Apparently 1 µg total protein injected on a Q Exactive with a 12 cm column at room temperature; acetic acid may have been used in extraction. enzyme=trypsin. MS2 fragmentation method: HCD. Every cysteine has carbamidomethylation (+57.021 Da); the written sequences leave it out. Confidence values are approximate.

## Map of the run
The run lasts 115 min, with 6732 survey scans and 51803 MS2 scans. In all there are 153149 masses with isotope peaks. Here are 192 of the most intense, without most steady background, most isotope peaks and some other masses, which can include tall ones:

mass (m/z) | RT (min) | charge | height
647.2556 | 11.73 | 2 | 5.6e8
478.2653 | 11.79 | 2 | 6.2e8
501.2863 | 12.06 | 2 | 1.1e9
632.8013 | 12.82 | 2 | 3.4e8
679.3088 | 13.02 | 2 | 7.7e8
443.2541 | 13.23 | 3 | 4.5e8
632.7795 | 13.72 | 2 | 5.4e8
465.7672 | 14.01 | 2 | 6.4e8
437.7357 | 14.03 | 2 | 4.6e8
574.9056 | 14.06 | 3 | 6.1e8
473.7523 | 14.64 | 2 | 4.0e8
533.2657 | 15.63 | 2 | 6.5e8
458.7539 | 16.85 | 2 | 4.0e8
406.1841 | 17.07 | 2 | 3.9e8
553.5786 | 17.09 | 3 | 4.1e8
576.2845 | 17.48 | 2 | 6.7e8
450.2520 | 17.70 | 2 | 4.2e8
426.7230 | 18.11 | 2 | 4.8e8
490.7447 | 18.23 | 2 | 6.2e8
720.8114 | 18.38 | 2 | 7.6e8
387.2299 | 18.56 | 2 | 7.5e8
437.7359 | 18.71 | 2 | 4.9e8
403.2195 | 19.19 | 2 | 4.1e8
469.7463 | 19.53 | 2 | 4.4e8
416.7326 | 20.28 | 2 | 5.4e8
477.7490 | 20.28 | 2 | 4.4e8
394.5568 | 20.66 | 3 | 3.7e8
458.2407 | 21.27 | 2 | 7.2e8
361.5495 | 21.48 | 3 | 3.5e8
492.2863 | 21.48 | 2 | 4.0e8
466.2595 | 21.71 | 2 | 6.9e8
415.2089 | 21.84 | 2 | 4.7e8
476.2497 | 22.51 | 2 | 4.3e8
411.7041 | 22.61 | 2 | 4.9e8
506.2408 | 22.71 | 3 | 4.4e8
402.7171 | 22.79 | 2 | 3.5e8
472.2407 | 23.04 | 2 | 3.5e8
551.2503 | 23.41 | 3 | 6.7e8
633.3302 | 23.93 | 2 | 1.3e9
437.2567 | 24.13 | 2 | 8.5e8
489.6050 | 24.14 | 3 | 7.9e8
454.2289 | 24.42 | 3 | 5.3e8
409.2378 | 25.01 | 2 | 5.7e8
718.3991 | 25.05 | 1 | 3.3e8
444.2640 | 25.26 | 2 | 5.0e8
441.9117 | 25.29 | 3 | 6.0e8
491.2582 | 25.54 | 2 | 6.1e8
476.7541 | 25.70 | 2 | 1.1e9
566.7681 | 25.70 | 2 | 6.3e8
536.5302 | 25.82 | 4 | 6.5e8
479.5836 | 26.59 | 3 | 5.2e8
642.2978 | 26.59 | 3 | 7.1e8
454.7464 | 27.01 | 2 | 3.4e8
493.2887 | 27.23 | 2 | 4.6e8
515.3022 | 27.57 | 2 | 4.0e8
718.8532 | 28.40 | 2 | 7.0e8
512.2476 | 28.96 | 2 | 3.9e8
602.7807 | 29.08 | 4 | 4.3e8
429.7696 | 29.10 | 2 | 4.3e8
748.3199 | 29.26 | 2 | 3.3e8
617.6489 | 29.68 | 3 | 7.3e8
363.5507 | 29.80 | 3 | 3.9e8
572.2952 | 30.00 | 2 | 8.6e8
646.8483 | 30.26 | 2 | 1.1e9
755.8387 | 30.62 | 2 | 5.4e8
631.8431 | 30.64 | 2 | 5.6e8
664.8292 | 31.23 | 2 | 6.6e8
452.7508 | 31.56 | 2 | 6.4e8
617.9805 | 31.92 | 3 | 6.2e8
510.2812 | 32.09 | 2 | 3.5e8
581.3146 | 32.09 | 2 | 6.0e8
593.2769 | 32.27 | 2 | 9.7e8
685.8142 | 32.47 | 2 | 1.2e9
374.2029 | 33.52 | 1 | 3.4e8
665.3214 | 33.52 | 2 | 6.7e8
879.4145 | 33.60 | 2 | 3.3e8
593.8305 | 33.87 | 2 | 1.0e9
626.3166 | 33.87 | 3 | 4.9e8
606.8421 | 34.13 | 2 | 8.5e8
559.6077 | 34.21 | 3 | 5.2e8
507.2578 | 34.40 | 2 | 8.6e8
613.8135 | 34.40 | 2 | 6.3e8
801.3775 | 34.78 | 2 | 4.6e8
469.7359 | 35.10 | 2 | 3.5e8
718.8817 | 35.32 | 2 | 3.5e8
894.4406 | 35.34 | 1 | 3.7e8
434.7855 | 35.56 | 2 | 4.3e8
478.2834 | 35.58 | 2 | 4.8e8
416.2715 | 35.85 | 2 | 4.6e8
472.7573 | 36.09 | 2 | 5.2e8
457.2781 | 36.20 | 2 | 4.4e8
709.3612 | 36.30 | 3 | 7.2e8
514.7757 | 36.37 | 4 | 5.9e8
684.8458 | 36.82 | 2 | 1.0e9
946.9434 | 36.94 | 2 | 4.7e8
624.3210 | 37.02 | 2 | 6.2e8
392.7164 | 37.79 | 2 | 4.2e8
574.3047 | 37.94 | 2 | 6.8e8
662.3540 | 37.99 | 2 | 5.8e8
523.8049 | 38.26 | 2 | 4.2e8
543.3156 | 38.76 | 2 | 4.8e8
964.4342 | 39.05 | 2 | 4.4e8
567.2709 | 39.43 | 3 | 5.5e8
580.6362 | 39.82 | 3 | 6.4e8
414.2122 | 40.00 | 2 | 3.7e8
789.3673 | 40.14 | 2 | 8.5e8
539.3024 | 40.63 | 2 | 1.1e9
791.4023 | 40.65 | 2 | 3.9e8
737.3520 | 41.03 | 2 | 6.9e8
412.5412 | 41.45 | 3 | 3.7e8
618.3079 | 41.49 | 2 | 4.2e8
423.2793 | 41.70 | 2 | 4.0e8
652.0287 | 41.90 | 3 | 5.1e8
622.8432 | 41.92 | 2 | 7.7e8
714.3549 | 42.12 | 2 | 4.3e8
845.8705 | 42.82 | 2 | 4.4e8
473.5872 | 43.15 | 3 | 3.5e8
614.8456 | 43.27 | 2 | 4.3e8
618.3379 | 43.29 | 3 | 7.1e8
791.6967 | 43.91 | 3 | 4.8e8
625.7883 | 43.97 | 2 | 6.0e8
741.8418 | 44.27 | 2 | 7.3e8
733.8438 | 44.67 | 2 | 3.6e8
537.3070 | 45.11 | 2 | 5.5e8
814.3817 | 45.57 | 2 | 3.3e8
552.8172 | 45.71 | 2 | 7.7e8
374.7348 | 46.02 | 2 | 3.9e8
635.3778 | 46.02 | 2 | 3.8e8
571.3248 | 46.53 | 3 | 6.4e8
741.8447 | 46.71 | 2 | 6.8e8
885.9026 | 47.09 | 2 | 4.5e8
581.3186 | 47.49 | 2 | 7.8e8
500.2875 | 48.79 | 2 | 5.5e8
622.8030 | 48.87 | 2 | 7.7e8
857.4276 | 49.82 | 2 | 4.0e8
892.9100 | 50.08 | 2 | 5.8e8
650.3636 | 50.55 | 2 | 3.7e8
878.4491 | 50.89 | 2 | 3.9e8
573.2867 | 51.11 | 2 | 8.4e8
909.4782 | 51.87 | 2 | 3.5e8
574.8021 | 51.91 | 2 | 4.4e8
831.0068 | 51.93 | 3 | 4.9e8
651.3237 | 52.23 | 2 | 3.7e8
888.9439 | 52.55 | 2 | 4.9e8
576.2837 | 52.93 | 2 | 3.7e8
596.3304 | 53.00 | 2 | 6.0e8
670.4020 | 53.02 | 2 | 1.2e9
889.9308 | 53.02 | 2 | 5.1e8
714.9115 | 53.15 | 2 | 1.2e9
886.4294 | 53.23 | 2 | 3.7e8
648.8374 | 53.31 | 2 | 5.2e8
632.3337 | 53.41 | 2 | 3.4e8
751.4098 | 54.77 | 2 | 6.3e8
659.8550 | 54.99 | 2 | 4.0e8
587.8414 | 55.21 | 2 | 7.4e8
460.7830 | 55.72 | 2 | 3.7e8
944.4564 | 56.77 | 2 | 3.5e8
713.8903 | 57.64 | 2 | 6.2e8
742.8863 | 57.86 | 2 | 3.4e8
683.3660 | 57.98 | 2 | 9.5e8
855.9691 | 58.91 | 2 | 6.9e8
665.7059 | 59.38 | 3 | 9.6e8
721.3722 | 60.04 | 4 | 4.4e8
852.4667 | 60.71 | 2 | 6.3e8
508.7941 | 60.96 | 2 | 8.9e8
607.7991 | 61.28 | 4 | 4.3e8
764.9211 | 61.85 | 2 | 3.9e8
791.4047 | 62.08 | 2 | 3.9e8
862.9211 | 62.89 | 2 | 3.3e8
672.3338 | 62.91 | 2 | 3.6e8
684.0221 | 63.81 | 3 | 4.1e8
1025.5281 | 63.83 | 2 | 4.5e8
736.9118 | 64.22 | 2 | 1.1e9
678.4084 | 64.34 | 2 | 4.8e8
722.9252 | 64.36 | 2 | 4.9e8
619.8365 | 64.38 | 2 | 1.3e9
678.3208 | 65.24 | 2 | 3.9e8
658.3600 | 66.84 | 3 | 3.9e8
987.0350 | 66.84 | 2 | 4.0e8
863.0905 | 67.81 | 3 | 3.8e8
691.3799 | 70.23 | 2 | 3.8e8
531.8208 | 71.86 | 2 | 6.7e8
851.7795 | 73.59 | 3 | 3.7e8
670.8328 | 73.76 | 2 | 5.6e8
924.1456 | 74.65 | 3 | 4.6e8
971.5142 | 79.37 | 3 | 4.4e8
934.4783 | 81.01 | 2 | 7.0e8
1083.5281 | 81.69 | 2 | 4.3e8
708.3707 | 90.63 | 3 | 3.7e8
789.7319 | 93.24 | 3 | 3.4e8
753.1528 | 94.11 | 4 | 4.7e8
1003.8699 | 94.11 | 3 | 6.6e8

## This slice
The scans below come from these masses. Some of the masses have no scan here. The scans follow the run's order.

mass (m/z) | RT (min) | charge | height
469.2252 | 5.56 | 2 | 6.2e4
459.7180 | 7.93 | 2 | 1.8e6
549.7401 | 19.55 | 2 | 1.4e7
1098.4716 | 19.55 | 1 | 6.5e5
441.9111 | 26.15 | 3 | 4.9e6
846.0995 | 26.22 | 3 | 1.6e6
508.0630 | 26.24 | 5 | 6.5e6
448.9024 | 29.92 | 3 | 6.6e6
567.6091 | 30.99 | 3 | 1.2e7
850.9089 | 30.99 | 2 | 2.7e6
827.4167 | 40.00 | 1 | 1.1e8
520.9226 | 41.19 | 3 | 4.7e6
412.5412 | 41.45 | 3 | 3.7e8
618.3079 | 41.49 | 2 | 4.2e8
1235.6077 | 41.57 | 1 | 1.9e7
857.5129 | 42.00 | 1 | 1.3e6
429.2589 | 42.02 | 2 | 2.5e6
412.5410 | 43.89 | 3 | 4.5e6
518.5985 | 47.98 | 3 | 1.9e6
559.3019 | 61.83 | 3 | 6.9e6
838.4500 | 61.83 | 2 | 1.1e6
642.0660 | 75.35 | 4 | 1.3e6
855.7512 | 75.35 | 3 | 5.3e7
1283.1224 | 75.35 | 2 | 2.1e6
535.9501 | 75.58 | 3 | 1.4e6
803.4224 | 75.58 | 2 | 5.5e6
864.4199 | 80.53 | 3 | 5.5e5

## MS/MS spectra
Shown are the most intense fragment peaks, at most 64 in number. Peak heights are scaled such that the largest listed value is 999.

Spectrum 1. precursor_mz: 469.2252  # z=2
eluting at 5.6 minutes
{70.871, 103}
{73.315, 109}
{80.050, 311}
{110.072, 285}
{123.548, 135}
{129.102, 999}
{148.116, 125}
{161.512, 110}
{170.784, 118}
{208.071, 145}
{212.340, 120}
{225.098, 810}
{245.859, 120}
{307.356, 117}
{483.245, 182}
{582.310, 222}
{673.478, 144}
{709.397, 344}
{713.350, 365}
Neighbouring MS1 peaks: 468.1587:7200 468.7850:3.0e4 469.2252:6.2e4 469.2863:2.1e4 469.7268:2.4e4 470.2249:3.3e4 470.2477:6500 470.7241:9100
Top candidate: SHMVNGHR
ID confidence: high
Peaks accounted for: b2 at 225.098, y6 at 713.350, immonium H at 110.072, y5 at 582.310, y4 at 483.245

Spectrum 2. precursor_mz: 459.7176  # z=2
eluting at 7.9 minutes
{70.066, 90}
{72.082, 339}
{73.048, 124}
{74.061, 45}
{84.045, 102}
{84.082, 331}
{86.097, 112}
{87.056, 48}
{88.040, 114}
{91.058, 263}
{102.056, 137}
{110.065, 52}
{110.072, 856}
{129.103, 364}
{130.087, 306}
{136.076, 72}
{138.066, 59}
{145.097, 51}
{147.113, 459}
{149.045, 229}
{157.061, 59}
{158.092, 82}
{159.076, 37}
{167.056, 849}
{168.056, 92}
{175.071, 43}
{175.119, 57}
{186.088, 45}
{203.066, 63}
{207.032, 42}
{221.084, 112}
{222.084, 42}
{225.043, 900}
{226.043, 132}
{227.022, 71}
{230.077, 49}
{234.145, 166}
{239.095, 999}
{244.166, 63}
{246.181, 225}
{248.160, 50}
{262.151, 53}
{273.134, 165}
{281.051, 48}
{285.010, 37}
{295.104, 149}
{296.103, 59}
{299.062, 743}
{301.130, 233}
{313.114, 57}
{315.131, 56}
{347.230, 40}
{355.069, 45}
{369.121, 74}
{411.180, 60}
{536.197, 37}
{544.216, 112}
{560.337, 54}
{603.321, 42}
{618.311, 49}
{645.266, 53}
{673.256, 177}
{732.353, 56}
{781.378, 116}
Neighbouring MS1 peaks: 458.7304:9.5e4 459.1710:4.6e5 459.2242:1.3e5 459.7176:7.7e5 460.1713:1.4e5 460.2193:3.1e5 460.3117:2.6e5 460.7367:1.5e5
Top candidate: HYQDEVK
ID confidence: high
Peaks accounted for: immonium H at 110.072, y1 at 147.113, y1-H2O at 129.103, immonium V at 72.082, immonium K-NH3 at 84.082, y1-NH3 at 130.087, b2 at 301.130, y2 at 246.181, b5 at 673.256, a2 at 273.134, immonium E at 102.056, y6 at 781.378, immonium D at 88.040, b4 at 544.216, immonium E-H2O at 84.045, immonium Y at 136.076, b3-H2O at 411.180, a5 at 645.266, y5 at 618.311, int(YQDE) at 536.197

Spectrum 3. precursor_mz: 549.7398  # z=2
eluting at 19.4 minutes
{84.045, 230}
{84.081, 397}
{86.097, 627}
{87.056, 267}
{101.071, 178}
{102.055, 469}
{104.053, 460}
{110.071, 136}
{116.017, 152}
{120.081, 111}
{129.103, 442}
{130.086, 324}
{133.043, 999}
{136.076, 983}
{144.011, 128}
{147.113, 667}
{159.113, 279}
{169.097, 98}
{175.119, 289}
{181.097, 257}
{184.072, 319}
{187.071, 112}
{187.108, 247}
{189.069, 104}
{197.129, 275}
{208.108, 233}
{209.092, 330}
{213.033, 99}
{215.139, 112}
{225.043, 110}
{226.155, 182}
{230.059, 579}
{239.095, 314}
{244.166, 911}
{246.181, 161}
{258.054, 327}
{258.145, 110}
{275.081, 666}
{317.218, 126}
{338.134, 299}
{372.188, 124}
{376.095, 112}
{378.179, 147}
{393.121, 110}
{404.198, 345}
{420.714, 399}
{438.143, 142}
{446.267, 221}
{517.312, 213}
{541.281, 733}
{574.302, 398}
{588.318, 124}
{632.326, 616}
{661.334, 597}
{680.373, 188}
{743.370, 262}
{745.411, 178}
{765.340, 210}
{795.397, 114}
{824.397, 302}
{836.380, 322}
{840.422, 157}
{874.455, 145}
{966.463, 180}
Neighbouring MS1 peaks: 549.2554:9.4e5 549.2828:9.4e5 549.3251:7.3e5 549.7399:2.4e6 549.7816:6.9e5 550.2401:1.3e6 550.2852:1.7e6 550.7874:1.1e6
Top candidate: CNYSGLCPK
ID confidence: very high
Peaks accounted for: a1 at 133.043, immonium Y at 136.076, y2 at 244.166, y1 at 147.113, b2 at 275.081, immonium L/I at 86.097, y6 at 661.334, y1-H2O at 129.103, y5 at 574.302, immonium K-NH3 at 84.081, y3 at 404.198, b2-NH3 at 258.054, y1-NH3 at 130.086, y7 at 824.397, immonium N at 87.056, y2-H2O at 226.155, b3 at 438.143, int(SGL) at 258.145
Further peaks fit a co-eluting peptide: QPEIGEEAVK, charge 2, m/z 550.29; its peaks: y2 at 246.181, y3 at 317.218, y6 at 632.326, y7 at 745.411, y8 at 874.455

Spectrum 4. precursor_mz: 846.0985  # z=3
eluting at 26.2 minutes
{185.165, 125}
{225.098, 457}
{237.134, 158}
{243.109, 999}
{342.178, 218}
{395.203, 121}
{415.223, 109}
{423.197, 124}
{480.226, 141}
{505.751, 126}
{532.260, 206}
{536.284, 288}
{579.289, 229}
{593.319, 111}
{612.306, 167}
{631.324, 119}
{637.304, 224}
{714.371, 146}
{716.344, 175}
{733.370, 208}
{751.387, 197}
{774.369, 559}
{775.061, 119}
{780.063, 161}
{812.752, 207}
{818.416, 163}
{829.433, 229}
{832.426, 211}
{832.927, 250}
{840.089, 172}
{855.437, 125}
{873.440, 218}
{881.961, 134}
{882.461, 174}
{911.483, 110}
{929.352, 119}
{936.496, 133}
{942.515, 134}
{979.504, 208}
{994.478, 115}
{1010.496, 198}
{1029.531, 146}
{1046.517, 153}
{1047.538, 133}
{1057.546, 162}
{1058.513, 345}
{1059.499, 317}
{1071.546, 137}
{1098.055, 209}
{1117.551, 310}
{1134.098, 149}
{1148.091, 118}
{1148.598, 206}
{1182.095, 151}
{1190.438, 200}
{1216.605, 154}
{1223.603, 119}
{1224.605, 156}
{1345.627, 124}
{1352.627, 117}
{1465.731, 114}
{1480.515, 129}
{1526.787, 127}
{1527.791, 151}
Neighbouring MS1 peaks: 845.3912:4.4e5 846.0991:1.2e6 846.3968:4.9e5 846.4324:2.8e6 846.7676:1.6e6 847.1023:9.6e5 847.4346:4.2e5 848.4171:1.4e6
Top candidate: TPSHGVHLIEIEGGVHVHSAHVSH
ID confidence: very high
Peaks accounted for: y2 at 243.109, y7 at 774.369, y2-H2O at 225.098, b10 2+ at 536.284, b16 2+ isotope at 832.927, b8 at 829.433, b6 at 579.289, y6 at 637.304, y3 at 342.178, y8 at 873.440, b16 2+ at 832.426, b21 2+ at 1098.055, y14 2+ at 733.370, y18 2+ at 979.504, y5-H2O at 532.260, y9 at 1010.496, b7 at 716.344, b17 2+ isotope at 882.461, p-H2O 3+ at 840.089, y12 2+ at 612.306, y20 2+ at 1057.546, y22 3+ at 780.063, int(VH) at 237.134, y12 isotope at 1224.605, b15 isotope at 1527.791, b23-H2O 2+ at 1182.095, b20 2+ at 1029.531, b14 2+ at 714.371, b5 at 480.226, b10 at 1071.546, b17 2+ at 881.961, b9 at 942.515, b15 at 1526.787, y9 2+ at 505.751, y8-H2O at 855.437, b4 at 423.197, a4 at 395.203, y12 at 1223.603, y13 at 1352.627, y14 at 1465.731, b8 2+ at 415.223

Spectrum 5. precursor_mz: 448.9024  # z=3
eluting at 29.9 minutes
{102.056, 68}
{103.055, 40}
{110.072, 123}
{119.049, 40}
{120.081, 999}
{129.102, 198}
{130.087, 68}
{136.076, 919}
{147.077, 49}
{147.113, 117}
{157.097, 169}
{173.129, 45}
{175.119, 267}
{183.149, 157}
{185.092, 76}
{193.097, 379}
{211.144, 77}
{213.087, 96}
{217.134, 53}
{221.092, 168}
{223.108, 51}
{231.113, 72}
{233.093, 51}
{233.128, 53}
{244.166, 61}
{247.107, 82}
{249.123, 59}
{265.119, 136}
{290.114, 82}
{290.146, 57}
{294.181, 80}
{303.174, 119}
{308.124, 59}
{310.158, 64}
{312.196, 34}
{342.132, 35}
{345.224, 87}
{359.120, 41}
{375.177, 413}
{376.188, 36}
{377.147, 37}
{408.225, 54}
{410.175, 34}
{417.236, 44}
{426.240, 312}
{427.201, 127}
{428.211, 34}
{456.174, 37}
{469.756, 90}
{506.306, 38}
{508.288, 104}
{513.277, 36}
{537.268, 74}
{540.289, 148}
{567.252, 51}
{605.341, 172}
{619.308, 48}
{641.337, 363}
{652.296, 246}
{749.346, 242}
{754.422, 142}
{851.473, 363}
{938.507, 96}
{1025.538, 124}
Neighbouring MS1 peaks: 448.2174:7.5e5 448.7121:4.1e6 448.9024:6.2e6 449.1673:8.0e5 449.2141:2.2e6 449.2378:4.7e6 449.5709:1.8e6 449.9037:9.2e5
Top candidate: VGYSSPLTLHDR
ID confidence: very high
Peaks accounted for: immonium Y at 136.076, int(GY-CO) at 193.097, y7 at 851.473, y5 at 641.337, y7 2+ at 426.240, y1 at 175.119, a2 at 129.102, b2 at 157.097, int(GY) at 221.092, int(PL-CO) at 183.149, y4 at 540.289, y6 at 754.422, y3 at 427.201, y9 at 1025.538, immonium H at 110.072, y8 at 938.507, y8 2+ at 469.756, int(GYS-H2O) at 290.114, int(PL) at 211.144, int(SP) at 185.092, int(GYS) at 308.124, y2 at 290.146, y7-H2O 2+ at 417.236, y9 2+ at 513.277, y3-NH3 at 410.175

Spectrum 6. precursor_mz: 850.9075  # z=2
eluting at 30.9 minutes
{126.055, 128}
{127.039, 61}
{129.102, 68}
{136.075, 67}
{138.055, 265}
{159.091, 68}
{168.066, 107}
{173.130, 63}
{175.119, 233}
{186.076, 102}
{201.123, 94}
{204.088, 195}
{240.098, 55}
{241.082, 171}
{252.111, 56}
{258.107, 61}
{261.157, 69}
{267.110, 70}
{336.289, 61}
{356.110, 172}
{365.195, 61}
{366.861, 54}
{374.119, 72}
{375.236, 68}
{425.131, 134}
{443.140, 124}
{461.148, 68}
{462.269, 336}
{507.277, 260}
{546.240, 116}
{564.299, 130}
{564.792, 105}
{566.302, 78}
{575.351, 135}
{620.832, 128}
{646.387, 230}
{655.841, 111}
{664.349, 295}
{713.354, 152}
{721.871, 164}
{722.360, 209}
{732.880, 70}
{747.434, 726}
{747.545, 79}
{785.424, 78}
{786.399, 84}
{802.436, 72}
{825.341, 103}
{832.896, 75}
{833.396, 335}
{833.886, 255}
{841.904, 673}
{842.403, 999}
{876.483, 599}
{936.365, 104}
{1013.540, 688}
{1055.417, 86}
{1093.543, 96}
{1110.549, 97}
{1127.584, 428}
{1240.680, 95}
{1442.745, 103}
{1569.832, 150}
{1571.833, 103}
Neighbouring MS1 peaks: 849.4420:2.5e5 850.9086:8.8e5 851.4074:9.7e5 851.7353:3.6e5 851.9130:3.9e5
Top candidate: EEDSLNHETAISSLR
ID confidence: very high
Peaks accounted for: p-NH3 2+ at 842.403, y7 at 747.434, y9 at 1013.540, p-H2O 2+ at 841.904, y8 at 876.483, y10 at 1127.584, y4 at 462.269, y12 2+ at 664.349, y9 2+ at 507.277, y1 at 175.119, y6 at 646.387, b3-H2O at 356.110, b2-H2O at 241.082, y13 2+ at 721.871, y13-NH3 2+ at 713.354, y5 at 575.351, y10 2+ at 564.299, y11 2+ at 620.832, b4-H2O at 443.140, y12-NH3 2+ at 655.841, b8-H2O at 936.365, y13 at 1442.745, b7 at 825.341, y10-NH3 at 1110.549, y11 at 1240.680, int(SL) at 201.123, b9 at 1055.417, y14 2+ at 786.399, b3 at 374.119, int(HE) at 267.110, y3 at 375.236, b4 at 461.148, int(SL-CO) at 173.130, int(LNH) at 365.195, int(NH) at 252.111

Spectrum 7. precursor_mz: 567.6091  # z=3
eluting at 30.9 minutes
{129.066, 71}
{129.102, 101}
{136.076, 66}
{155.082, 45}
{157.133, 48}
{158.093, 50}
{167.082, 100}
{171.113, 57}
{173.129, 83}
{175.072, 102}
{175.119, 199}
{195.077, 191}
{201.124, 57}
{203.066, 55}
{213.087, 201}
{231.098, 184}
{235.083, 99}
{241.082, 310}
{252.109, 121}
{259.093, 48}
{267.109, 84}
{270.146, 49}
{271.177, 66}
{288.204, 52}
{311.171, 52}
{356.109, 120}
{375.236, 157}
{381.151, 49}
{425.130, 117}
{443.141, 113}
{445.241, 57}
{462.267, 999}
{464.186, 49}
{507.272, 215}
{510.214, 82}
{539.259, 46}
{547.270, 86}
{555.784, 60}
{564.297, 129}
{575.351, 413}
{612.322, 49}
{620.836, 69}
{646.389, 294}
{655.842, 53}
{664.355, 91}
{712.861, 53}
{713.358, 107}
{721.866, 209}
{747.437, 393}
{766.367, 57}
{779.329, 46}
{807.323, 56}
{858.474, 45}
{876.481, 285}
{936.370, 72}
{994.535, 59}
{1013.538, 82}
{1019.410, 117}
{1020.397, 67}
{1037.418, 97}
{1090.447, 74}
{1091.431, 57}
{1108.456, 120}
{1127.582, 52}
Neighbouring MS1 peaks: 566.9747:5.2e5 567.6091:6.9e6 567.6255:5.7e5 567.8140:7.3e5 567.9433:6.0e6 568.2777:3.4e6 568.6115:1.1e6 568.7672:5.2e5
The same neutral mass as scan 6, in a different charge state and at about the same time. Recurring here: scan 6's y8, y9, y9 2+, y10, y10 2+, y11 2+, y12 2+ and y13 2+.
Top candidate: EEDSLNHETAISSLR
ID confidence: very high
Peaks accounted for: y4 at 462.267, y5 at 575.351, y7 at 747.437, b2-H2O at 241.082, y6 at 646.389, y8 at 876.481, y9 2+ at 507.272, y13 2+ at 721.866, y1 at 175.119, a2 at 231.098, y3 at 375.236, y10 2+ at 564.297, int(NH) at 252.109, b10-H2O at 1108.456, b3-H2O at 356.109, b4-H2O at 443.141, y13-NH3 2+ at 713.358, int(SS) at 175.072, b9-H2O at 1037.418, y12 2+ at 664.355, int(HE) at 267.109, int(SL-CO) at 173.129, y9 at 1013.538, b8-H2O at 936.370, y11 2+ at 620.836, y2-NH3 at 271.177, y10-NH3 2+ at 555.784, int(SL) at 201.124, y4-NH3 at 445.241, b7-H2O at 807.323, int(DS) at 203.066, y12-NH3 2+ at 655.842, y13-H2O 2+ at 712.861, y10 at 1127.582, y2 at 288.204, y1-NH3 at 158.093, y11-NH3 2+ at 612.322, int(NHE) at 381.151, b2 at 259.093, y8-H2O at 858.474

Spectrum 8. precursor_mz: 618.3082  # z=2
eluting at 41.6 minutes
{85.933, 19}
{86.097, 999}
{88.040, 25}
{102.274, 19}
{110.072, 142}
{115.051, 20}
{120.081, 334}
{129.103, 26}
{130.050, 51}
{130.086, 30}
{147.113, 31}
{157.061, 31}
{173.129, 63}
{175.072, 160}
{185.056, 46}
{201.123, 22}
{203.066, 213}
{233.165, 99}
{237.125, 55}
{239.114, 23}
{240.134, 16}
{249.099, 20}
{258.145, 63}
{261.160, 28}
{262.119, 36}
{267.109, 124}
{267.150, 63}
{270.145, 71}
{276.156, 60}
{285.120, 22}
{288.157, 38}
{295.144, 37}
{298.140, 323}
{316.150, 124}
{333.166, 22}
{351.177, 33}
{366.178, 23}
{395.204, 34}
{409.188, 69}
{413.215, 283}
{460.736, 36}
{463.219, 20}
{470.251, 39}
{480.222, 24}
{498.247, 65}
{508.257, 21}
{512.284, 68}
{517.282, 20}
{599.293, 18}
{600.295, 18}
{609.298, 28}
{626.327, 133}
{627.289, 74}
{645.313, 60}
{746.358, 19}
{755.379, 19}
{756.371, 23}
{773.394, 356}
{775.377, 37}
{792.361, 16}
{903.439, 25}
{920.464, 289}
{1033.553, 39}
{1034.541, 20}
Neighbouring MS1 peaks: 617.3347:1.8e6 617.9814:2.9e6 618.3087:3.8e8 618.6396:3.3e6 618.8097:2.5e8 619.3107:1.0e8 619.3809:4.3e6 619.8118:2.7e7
Top candidate: DSLFFNVHEK
ID confidence: very high
Peaks accounted for: immonium L/I at 86.097, y6 at 773.394, immonium F at 120.081, b3-H2O at 298.140, y7 at 920.464, y3 at 413.215, b2 at 203.066, a2 at 175.072, immonium H at 110.072, y5 at 626.327, int(HE) at 267.109, b3 at 316.150, int(LF-CO) at 233.165, int(FFN) at 409.188, y4 at 512.284, int(FNVH) at 498.247, y2-H2O at 258.145, int(SL-CO) at 173.129, int(FF-CO) at 267.150, y2 at 276.156, b2-H2O at 185.056, y8 at 1033.553, a3 at 288.157, int(FF) at 295.144, y7 2+ at 460.736, int(FN) at 262.119, y3-H2O at 395.204, int(NVH) at 351.177, y1 at 147.113, y1-NH3 at 130.086, int(LF) at 261.160, p-H2O 2+ at 609.298, y1-H2O at 129.103, a1 at 88.040, y7-NH3 at 903.439, int(NVHE) at 480.222, int(HE-CO) at 239.114, y6-NH3 at 756.371, int(VHE) at 366.178, int(SL) at 201.123, int(FFNV) at 508.257, b4 at 463.219, y8 2+ at 517.282, int(HE-H2O) at 249.099, y6-H2O at 755.379

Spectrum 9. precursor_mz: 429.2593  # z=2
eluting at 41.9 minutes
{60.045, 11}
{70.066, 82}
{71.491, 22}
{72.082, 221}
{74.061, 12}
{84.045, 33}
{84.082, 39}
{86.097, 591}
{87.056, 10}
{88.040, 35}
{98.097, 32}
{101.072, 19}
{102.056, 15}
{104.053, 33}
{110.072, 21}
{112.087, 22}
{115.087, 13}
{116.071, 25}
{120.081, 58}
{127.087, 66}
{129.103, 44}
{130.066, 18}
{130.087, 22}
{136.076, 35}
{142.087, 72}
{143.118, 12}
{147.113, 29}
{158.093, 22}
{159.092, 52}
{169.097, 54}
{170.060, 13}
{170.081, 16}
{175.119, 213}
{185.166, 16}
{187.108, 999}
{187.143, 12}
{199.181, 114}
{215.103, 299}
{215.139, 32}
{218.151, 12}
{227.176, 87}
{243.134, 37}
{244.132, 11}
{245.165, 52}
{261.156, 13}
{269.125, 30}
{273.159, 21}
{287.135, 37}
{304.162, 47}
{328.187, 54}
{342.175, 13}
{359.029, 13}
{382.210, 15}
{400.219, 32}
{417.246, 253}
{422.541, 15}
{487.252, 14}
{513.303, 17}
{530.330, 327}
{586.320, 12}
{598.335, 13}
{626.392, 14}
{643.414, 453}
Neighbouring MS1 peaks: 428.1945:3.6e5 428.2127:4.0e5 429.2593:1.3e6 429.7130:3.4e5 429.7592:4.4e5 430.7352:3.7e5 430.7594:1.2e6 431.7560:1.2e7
Top candidate: DVLLLER
ID confidence: very high
Peaks accounted for: a2 at 187.108, immonium L/I at 86.097, y5 at 643.414, y4 at 530.330, b2 at 215.103, y3 at 417.246, immonium V at 72.082, y1 at 175.119, int(LL-CO) at 199.181, int(LL) at 227.176, b3 at 328.187, y2 at 304.162, int(LE) at 243.134, y2-NH3 at 287.135, a1 at 88.040, immonium E-H2O at 84.045, int(LE-CO) at 215.139, y3-NH3 at 400.219, immonium R-NH3 at 112.087, y1-NH3 at 158.093, y4-NH3 at 513.303, immonium E at 102.056, y5-NH3 at 626.392

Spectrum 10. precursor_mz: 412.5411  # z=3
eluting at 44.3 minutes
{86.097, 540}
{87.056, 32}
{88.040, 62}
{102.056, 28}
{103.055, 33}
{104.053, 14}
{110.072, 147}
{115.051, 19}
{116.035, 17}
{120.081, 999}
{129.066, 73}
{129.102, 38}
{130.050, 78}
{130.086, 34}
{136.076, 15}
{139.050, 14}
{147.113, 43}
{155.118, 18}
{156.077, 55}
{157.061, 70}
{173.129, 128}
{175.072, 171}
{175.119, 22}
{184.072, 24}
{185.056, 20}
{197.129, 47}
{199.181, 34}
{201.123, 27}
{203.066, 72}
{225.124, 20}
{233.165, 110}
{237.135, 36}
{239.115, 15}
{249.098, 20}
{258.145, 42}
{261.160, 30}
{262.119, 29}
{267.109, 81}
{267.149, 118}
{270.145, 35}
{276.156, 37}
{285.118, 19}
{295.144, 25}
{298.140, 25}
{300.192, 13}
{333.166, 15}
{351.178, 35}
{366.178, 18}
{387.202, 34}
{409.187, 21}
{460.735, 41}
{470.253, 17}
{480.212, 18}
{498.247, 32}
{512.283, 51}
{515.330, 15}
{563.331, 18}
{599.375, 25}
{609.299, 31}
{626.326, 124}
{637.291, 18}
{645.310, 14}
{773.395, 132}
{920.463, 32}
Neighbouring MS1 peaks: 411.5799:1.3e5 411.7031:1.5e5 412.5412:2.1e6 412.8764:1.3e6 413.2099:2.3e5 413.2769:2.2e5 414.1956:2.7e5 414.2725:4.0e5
Same neutral mass as scan 8, at another charge, but 3 min later. The peaks in common include scan 8's b2, y1, y2, y4, y5, y6, y7 and y7 2+.
Top candidate: DSLFFNVHEK
ID confidence: very high
Peaks accounted for: immonium F at 120.081, immonium L/I at 86.097, a2 at 175.072, immonium H at 110.072, y6 at 773.395, int(SL-CO) at 173.129, y5 at 626.326, int(FF-CO) at 267.149, int(LF-CO) at 233.165, int(HE) at 267.109, b2 at 203.066, a1 at 88.040, y4 at 512.283, y1 at 147.113, y2-H2O at 258.145, y7 2+ at 460.735, y1-H2O at 129.102, y2 at 276.156, int(VH) at 237.135, int(NVH) at 351.178, y1-NH3 at 130.086, y6 2+ at 387.202, y7 at 920.463, int(FNVH) at 498.247, immonium N at 87.056, y5-NH3 at 609.299, int(LF) at 261.160, int(FN) at 262.119, immonium E at 102.056, int(SL) at 201.123, int(FF) at 295.144, b3-H2O at 298.140, int(FFN) at 409.187, int(HE-H2O) at 249.098, b2-H2O at 185.056, int(VHE) at 366.178, int(HE-CO) at 239.115

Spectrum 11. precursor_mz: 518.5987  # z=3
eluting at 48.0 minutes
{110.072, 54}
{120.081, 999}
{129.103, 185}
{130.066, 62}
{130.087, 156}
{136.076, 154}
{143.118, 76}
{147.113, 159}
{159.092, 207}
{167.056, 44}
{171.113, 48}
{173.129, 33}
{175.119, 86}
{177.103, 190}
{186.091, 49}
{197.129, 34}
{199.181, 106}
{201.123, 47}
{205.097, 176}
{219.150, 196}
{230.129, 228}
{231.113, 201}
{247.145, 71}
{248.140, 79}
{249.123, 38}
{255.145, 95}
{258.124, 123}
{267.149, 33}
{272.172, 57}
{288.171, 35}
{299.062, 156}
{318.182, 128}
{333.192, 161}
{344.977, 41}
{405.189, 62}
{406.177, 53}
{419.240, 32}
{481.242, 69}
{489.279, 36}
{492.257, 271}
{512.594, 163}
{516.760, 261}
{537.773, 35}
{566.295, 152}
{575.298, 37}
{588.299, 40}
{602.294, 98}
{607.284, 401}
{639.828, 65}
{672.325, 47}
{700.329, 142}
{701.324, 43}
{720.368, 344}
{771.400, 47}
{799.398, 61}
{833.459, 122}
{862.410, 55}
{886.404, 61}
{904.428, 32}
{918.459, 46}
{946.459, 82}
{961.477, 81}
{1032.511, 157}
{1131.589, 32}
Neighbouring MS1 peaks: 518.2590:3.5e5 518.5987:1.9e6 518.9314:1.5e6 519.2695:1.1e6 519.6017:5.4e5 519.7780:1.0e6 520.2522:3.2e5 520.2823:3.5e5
Top candidate: QFFVAVDREEWK
ID confidence: very high
Peaks accounted for: immonium F at 120.081, y8 2+ at 516.760, immonium W at 159.092, int(FV-CO) at 219.150, y1-H2O at 129.103, p-H2O 3+ at 512.594, y2 at 333.192, y1 at 147.113, y8 at 1032.511, y1-NH3 at 130.087, y9 2+ at 566.295, int(FVA) at 318.182, b2-H2O at 258.124, b10-H2O 2+ at 602.294, y7 at 961.477, a2 at 248.140, int(VA-CO) at 143.118, int(FV) at 247.145, y7 2+ at 481.242, y10 2+ at 639.828, b3-H2O at 405.189, y6 at 862.410, b3-NH3 at 406.177, int(VA) at 171.113, b5-H2O at 575.298, b9-H2O 2+ at 537.773, y9 at 1131.589

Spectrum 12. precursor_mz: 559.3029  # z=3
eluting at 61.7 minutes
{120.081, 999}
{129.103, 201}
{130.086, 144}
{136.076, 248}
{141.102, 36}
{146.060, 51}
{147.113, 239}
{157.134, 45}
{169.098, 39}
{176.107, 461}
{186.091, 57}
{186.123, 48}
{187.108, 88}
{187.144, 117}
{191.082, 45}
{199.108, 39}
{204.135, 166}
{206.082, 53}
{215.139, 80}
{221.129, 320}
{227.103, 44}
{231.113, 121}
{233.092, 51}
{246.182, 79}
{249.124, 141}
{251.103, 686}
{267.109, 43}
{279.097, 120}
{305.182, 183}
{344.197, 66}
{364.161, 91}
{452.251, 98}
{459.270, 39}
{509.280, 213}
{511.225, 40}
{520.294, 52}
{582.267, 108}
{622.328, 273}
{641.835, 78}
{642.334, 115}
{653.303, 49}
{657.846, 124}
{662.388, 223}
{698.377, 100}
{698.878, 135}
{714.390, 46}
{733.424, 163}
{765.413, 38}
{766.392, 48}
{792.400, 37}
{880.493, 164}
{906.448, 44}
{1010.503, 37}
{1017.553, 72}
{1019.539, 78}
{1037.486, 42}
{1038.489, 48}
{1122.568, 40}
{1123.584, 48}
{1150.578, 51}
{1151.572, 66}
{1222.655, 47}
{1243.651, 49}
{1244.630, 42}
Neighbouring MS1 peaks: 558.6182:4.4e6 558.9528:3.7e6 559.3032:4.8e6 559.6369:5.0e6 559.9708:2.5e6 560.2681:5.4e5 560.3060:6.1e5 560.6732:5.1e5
Top candidate: FTLAPEHFAPLFTGK
ID confidence: very high
Peaks accounted for: immonium F at 120.081, a2 at 221.129, y11 2+ at 622.328, y1 at 147.113, y6 at 662.388, y9 2+ at 509.280, y1-H2O at 129.103, y3 at 305.182, y2 at 204.135, y8 at 880.493, y7 at 733.424, y1-NH3 at 130.086, b2 at 249.124, y12 2+ at 657.846, b2-H2O at 231.113, int(TL-CO) at 187.144, int(PEHFA) at 582.267, y4 at 452.251, int(PEH) at 364.161, y2-NH3 at 187.108, int(TL) at 215.139, y9 at 1017.553, b3-H2O at 344.197, y11 at 1243.651, y2-H2O at 186.123, y13 2+ at 714.390, int(PE) at 227.103, int(EH) at 267.109, int(AP) at 169.098, int(PE-CO) at 199.108, int(AP-CO) at 141.102

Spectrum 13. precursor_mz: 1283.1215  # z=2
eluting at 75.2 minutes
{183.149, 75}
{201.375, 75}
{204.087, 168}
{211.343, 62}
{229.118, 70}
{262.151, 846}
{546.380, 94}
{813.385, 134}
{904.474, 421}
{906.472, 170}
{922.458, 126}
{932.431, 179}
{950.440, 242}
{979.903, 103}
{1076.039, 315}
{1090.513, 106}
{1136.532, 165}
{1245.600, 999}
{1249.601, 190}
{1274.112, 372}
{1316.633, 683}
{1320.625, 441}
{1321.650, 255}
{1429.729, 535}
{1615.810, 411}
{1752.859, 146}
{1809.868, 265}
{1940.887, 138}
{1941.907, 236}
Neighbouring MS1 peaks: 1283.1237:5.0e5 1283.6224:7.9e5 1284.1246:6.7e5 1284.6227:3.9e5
Top candidate: EGVEPIMGHWLAPEDLATELDSR
ID confidence: high
Peaks accounted for: y11 at 1245.600, y2 at 262.151, y12 at 1316.633, y13 at 1429.729, b12 at 1320.625, y8 at 904.474, y14 at 1615.810, p-H2O 2+ at 1274.112, y19 2+ at 1076.039, y16 at 1809.868, b9 at 950.440, b11 at 1249.601, b9-H2O at 932.431, b10 at 1136.532, y15 at 1752.859, y17 at 1940.887, b8 at 813.385, int(VE) at 229.118

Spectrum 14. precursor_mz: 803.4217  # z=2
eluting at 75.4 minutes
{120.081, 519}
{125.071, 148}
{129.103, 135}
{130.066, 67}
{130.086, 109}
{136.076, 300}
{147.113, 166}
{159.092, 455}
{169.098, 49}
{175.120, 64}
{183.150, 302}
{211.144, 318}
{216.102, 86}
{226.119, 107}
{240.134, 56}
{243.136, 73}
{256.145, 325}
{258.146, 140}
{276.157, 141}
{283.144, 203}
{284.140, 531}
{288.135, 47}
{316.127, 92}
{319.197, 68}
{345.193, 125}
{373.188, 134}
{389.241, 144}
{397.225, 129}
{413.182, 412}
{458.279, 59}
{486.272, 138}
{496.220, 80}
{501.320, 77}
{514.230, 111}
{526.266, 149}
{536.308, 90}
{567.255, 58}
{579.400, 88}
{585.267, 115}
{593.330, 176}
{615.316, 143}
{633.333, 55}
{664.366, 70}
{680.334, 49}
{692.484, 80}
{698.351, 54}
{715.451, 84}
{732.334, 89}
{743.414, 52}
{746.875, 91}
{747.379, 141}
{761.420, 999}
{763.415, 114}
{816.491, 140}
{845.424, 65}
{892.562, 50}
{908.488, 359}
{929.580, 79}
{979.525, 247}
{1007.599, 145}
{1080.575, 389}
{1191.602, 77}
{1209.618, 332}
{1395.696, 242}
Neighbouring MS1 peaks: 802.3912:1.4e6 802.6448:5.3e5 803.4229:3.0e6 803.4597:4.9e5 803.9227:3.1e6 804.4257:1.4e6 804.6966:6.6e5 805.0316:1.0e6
Top candidate: LPWETAFPAGFLEK
ID confidence: very high
Peaks accounted for: y7 at 761.420, int(PW) at 284.140, immonium F at 120.081, immonium W at 159.092, int(PWE) at 413.182, y10 at 1080.575, y8 at 908.488, y11 at 1209.618, int(PW-CO) at 256.145, b2 at 211.144, a2 at 183.150, y9 at 979.525, y12 at 1395.696, y5 at 593.330, y1 at 147.113, b4 at 526.266, y3 at 389.241, int(PAGFLE) at 615.316, y2 at 276.157, y13 2+ isotope at 747.379, y2-H2O at 258.146, int(PAGFL) at 486.272, y1-H2O at 129.103, int(FPAG) at 373.188, b3 at 397.225, int(PWETA) at 585.267, int(PWET) at 514.230, y1-NH3 at 130.086, int(PAG) at 226.119, int(WE) at 316.127, y13 2+ at 746.875, y4 at 536.308, int(PWETAF) at 732.334, y11-H2O at 1191.602, int(LE) at 243.136, y6 at 664.366, b7 at 845.424, b6 at 698.351, y7-H2O at 743.414, int(PA) at 169.098, int(WE-CO) at 288.135

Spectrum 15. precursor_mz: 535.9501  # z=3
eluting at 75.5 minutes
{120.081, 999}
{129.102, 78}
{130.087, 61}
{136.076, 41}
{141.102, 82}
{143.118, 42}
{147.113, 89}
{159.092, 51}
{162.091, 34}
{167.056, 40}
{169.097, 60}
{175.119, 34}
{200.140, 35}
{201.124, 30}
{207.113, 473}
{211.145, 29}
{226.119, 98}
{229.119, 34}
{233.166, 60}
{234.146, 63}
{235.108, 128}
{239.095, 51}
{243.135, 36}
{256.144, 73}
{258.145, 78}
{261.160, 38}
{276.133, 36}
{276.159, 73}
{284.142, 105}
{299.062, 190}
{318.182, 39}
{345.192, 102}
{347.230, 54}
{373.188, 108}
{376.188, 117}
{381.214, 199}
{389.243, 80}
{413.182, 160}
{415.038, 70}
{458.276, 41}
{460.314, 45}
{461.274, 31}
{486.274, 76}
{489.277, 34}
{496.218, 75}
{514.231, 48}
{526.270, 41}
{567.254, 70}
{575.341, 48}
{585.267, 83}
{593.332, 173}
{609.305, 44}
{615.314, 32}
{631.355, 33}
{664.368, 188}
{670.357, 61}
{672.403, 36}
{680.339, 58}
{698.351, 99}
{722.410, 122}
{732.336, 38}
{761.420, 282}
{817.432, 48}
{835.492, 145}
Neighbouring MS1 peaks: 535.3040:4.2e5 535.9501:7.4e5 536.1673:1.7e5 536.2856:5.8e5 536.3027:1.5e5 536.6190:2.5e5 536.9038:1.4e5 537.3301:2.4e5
The same neutral mass as scan 14, at another charge and at about the same time. Shared peaks include scan 14's b4, b6, y1, y2, y3, y5, y6 and y7.
Top candidate: LPWETAFPAGFLEK
ID confidence: very high
Peaks accounted for: immonium F at 120.081, y7 at 761.420, y7 2+ at 381.214, y6 at 664.368, y5 at 593.332, int(PWE) at 413.182, int(FPAG) at 373.188, int(PW) at 284.142, b6 at 698.351, int(PAG) at 226.119, y1 at 147.113, int(PWETA) at 585.267, int(PA-CO) at 141.102, y3 at 389.243, y1-H2O at 129.102, y2-H2O at 258.145, int(PAGFL) at 486.274, y2 at 276.159, int(PW-CO) at 256.144, a6 at 670.357, y1-NH3 at 130.087, int(FL-CO) at 233.166, int(PA) at 169.097, b6-H2O at 680.339, immonium W at 159.092, int(PWET) at 514.231, b5-H2O at 609.305, b4 at 526.270, int(GFL) at 318.182, int(FL) at 261.160, int(PWETAF) at 732.336, int(LE) at 243.135, int(AGF) at 276.133, int(PAGFLE) at 615.314, b2 at 211.145
Further peaks fit a co-eluting peptide: SFLFDILSK, charge 2, m/z 535.30; its peaks: y2 at 234.146, b2 at 235.108, y3 at 347.230, y4 at 460.314, y5 at 575.341, y6 at 722.410, y7 at 835.492

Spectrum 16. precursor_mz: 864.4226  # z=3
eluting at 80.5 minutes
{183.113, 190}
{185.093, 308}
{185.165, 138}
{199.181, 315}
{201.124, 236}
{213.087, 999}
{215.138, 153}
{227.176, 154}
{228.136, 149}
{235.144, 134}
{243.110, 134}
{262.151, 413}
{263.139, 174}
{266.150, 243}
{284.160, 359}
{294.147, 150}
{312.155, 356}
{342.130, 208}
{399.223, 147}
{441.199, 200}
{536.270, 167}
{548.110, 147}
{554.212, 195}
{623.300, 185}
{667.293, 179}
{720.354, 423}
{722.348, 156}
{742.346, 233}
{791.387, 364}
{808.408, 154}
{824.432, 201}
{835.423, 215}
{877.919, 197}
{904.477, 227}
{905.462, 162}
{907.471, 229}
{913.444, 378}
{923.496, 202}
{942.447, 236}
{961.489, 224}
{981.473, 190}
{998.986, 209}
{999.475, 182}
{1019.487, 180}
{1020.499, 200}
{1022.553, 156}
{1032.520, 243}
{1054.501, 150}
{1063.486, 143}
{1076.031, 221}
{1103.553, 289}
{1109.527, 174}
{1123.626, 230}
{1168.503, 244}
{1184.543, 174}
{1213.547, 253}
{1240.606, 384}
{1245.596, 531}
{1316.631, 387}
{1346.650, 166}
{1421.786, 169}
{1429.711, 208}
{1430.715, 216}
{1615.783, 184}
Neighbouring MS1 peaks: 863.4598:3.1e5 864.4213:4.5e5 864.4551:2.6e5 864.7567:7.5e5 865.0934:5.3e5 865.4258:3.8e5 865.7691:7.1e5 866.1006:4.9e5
Relative to scan 13, this peptide measures about 26.02 Da heavier. Recurring here: scan 13's y2, y8, y11, y12, y13, y14 and y19 2+. Shifted by that mass: scan 13's b12 to 1346.650.
Top candidate: [Delta:H(2)C(2)]-EGVEPIMGHWLAPEDLATELDSR
ID confidence: high
Peaks accounted for: b2 at 213.087, y11 at 1245.596, y6 at 720.354, y2 at 262.151, y12 at 1316.631, y7 at 791.387, a3 at 284.160, b3 at 312.155, a2 at 185.093, y8 at 904.477, y19 2+ at 1076.031, y13 isotope at 1430.715, int(PED) at 342.130, y13 at 1429.711, b4 at 441.199, y11 2+ at 623.300, y14 at 1615.783, y9 at 1019.487, b12 at 1346.650, b13 2+ at 722.348, y14 2+ at 808.408, b3-H2O at 294.147

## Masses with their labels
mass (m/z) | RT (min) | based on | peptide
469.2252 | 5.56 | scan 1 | SHMVNGHR
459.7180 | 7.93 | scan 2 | HYQDEVK
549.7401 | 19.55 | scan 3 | CNYSGLCPK
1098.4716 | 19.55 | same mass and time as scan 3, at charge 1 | CNYSGLCPK
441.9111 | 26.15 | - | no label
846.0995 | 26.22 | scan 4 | TPSHGVHLIEIEGGVHVHSAHVSH
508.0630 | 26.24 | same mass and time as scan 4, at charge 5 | TPSHGVHLIEIEGGVHVHSAHVSH
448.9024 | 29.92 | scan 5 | VGYSSPLTLHDR
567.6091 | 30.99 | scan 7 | EEDSLNHETAISSLR
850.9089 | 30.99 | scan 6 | EEDSLNHETAISSLR
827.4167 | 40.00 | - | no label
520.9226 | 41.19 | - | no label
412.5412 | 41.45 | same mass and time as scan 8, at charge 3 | DSLFFNVHEK
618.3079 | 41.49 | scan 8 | DSLFFNVHEK
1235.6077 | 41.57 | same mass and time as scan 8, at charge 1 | DSLFFNVHEK
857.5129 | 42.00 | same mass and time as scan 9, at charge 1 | DVLLLER
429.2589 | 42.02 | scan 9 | DVLLLER
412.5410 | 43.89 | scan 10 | DSLFFNVHEK
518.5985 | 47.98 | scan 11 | QFFVAVDREEWK
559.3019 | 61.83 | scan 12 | FTLAPEHFAPLFTGK
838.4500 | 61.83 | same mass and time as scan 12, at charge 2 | FTLAPEHFAPLFTGK
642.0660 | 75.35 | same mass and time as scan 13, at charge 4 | EGVEPIMGHWLAPEDLATELDSR
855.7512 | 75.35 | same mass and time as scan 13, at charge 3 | EGVEPIMGHWLAPEDLATELDSR
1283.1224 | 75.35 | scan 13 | EGVEPIMGHWLAPEDLATELDSR
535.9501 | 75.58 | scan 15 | LPWETAFPAGFLEK
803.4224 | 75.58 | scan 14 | LPWETAFPAGFLEK
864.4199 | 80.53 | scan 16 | [Delta:H(2)C(2)]-EGVEPIMGHWLAPEDLATELDSR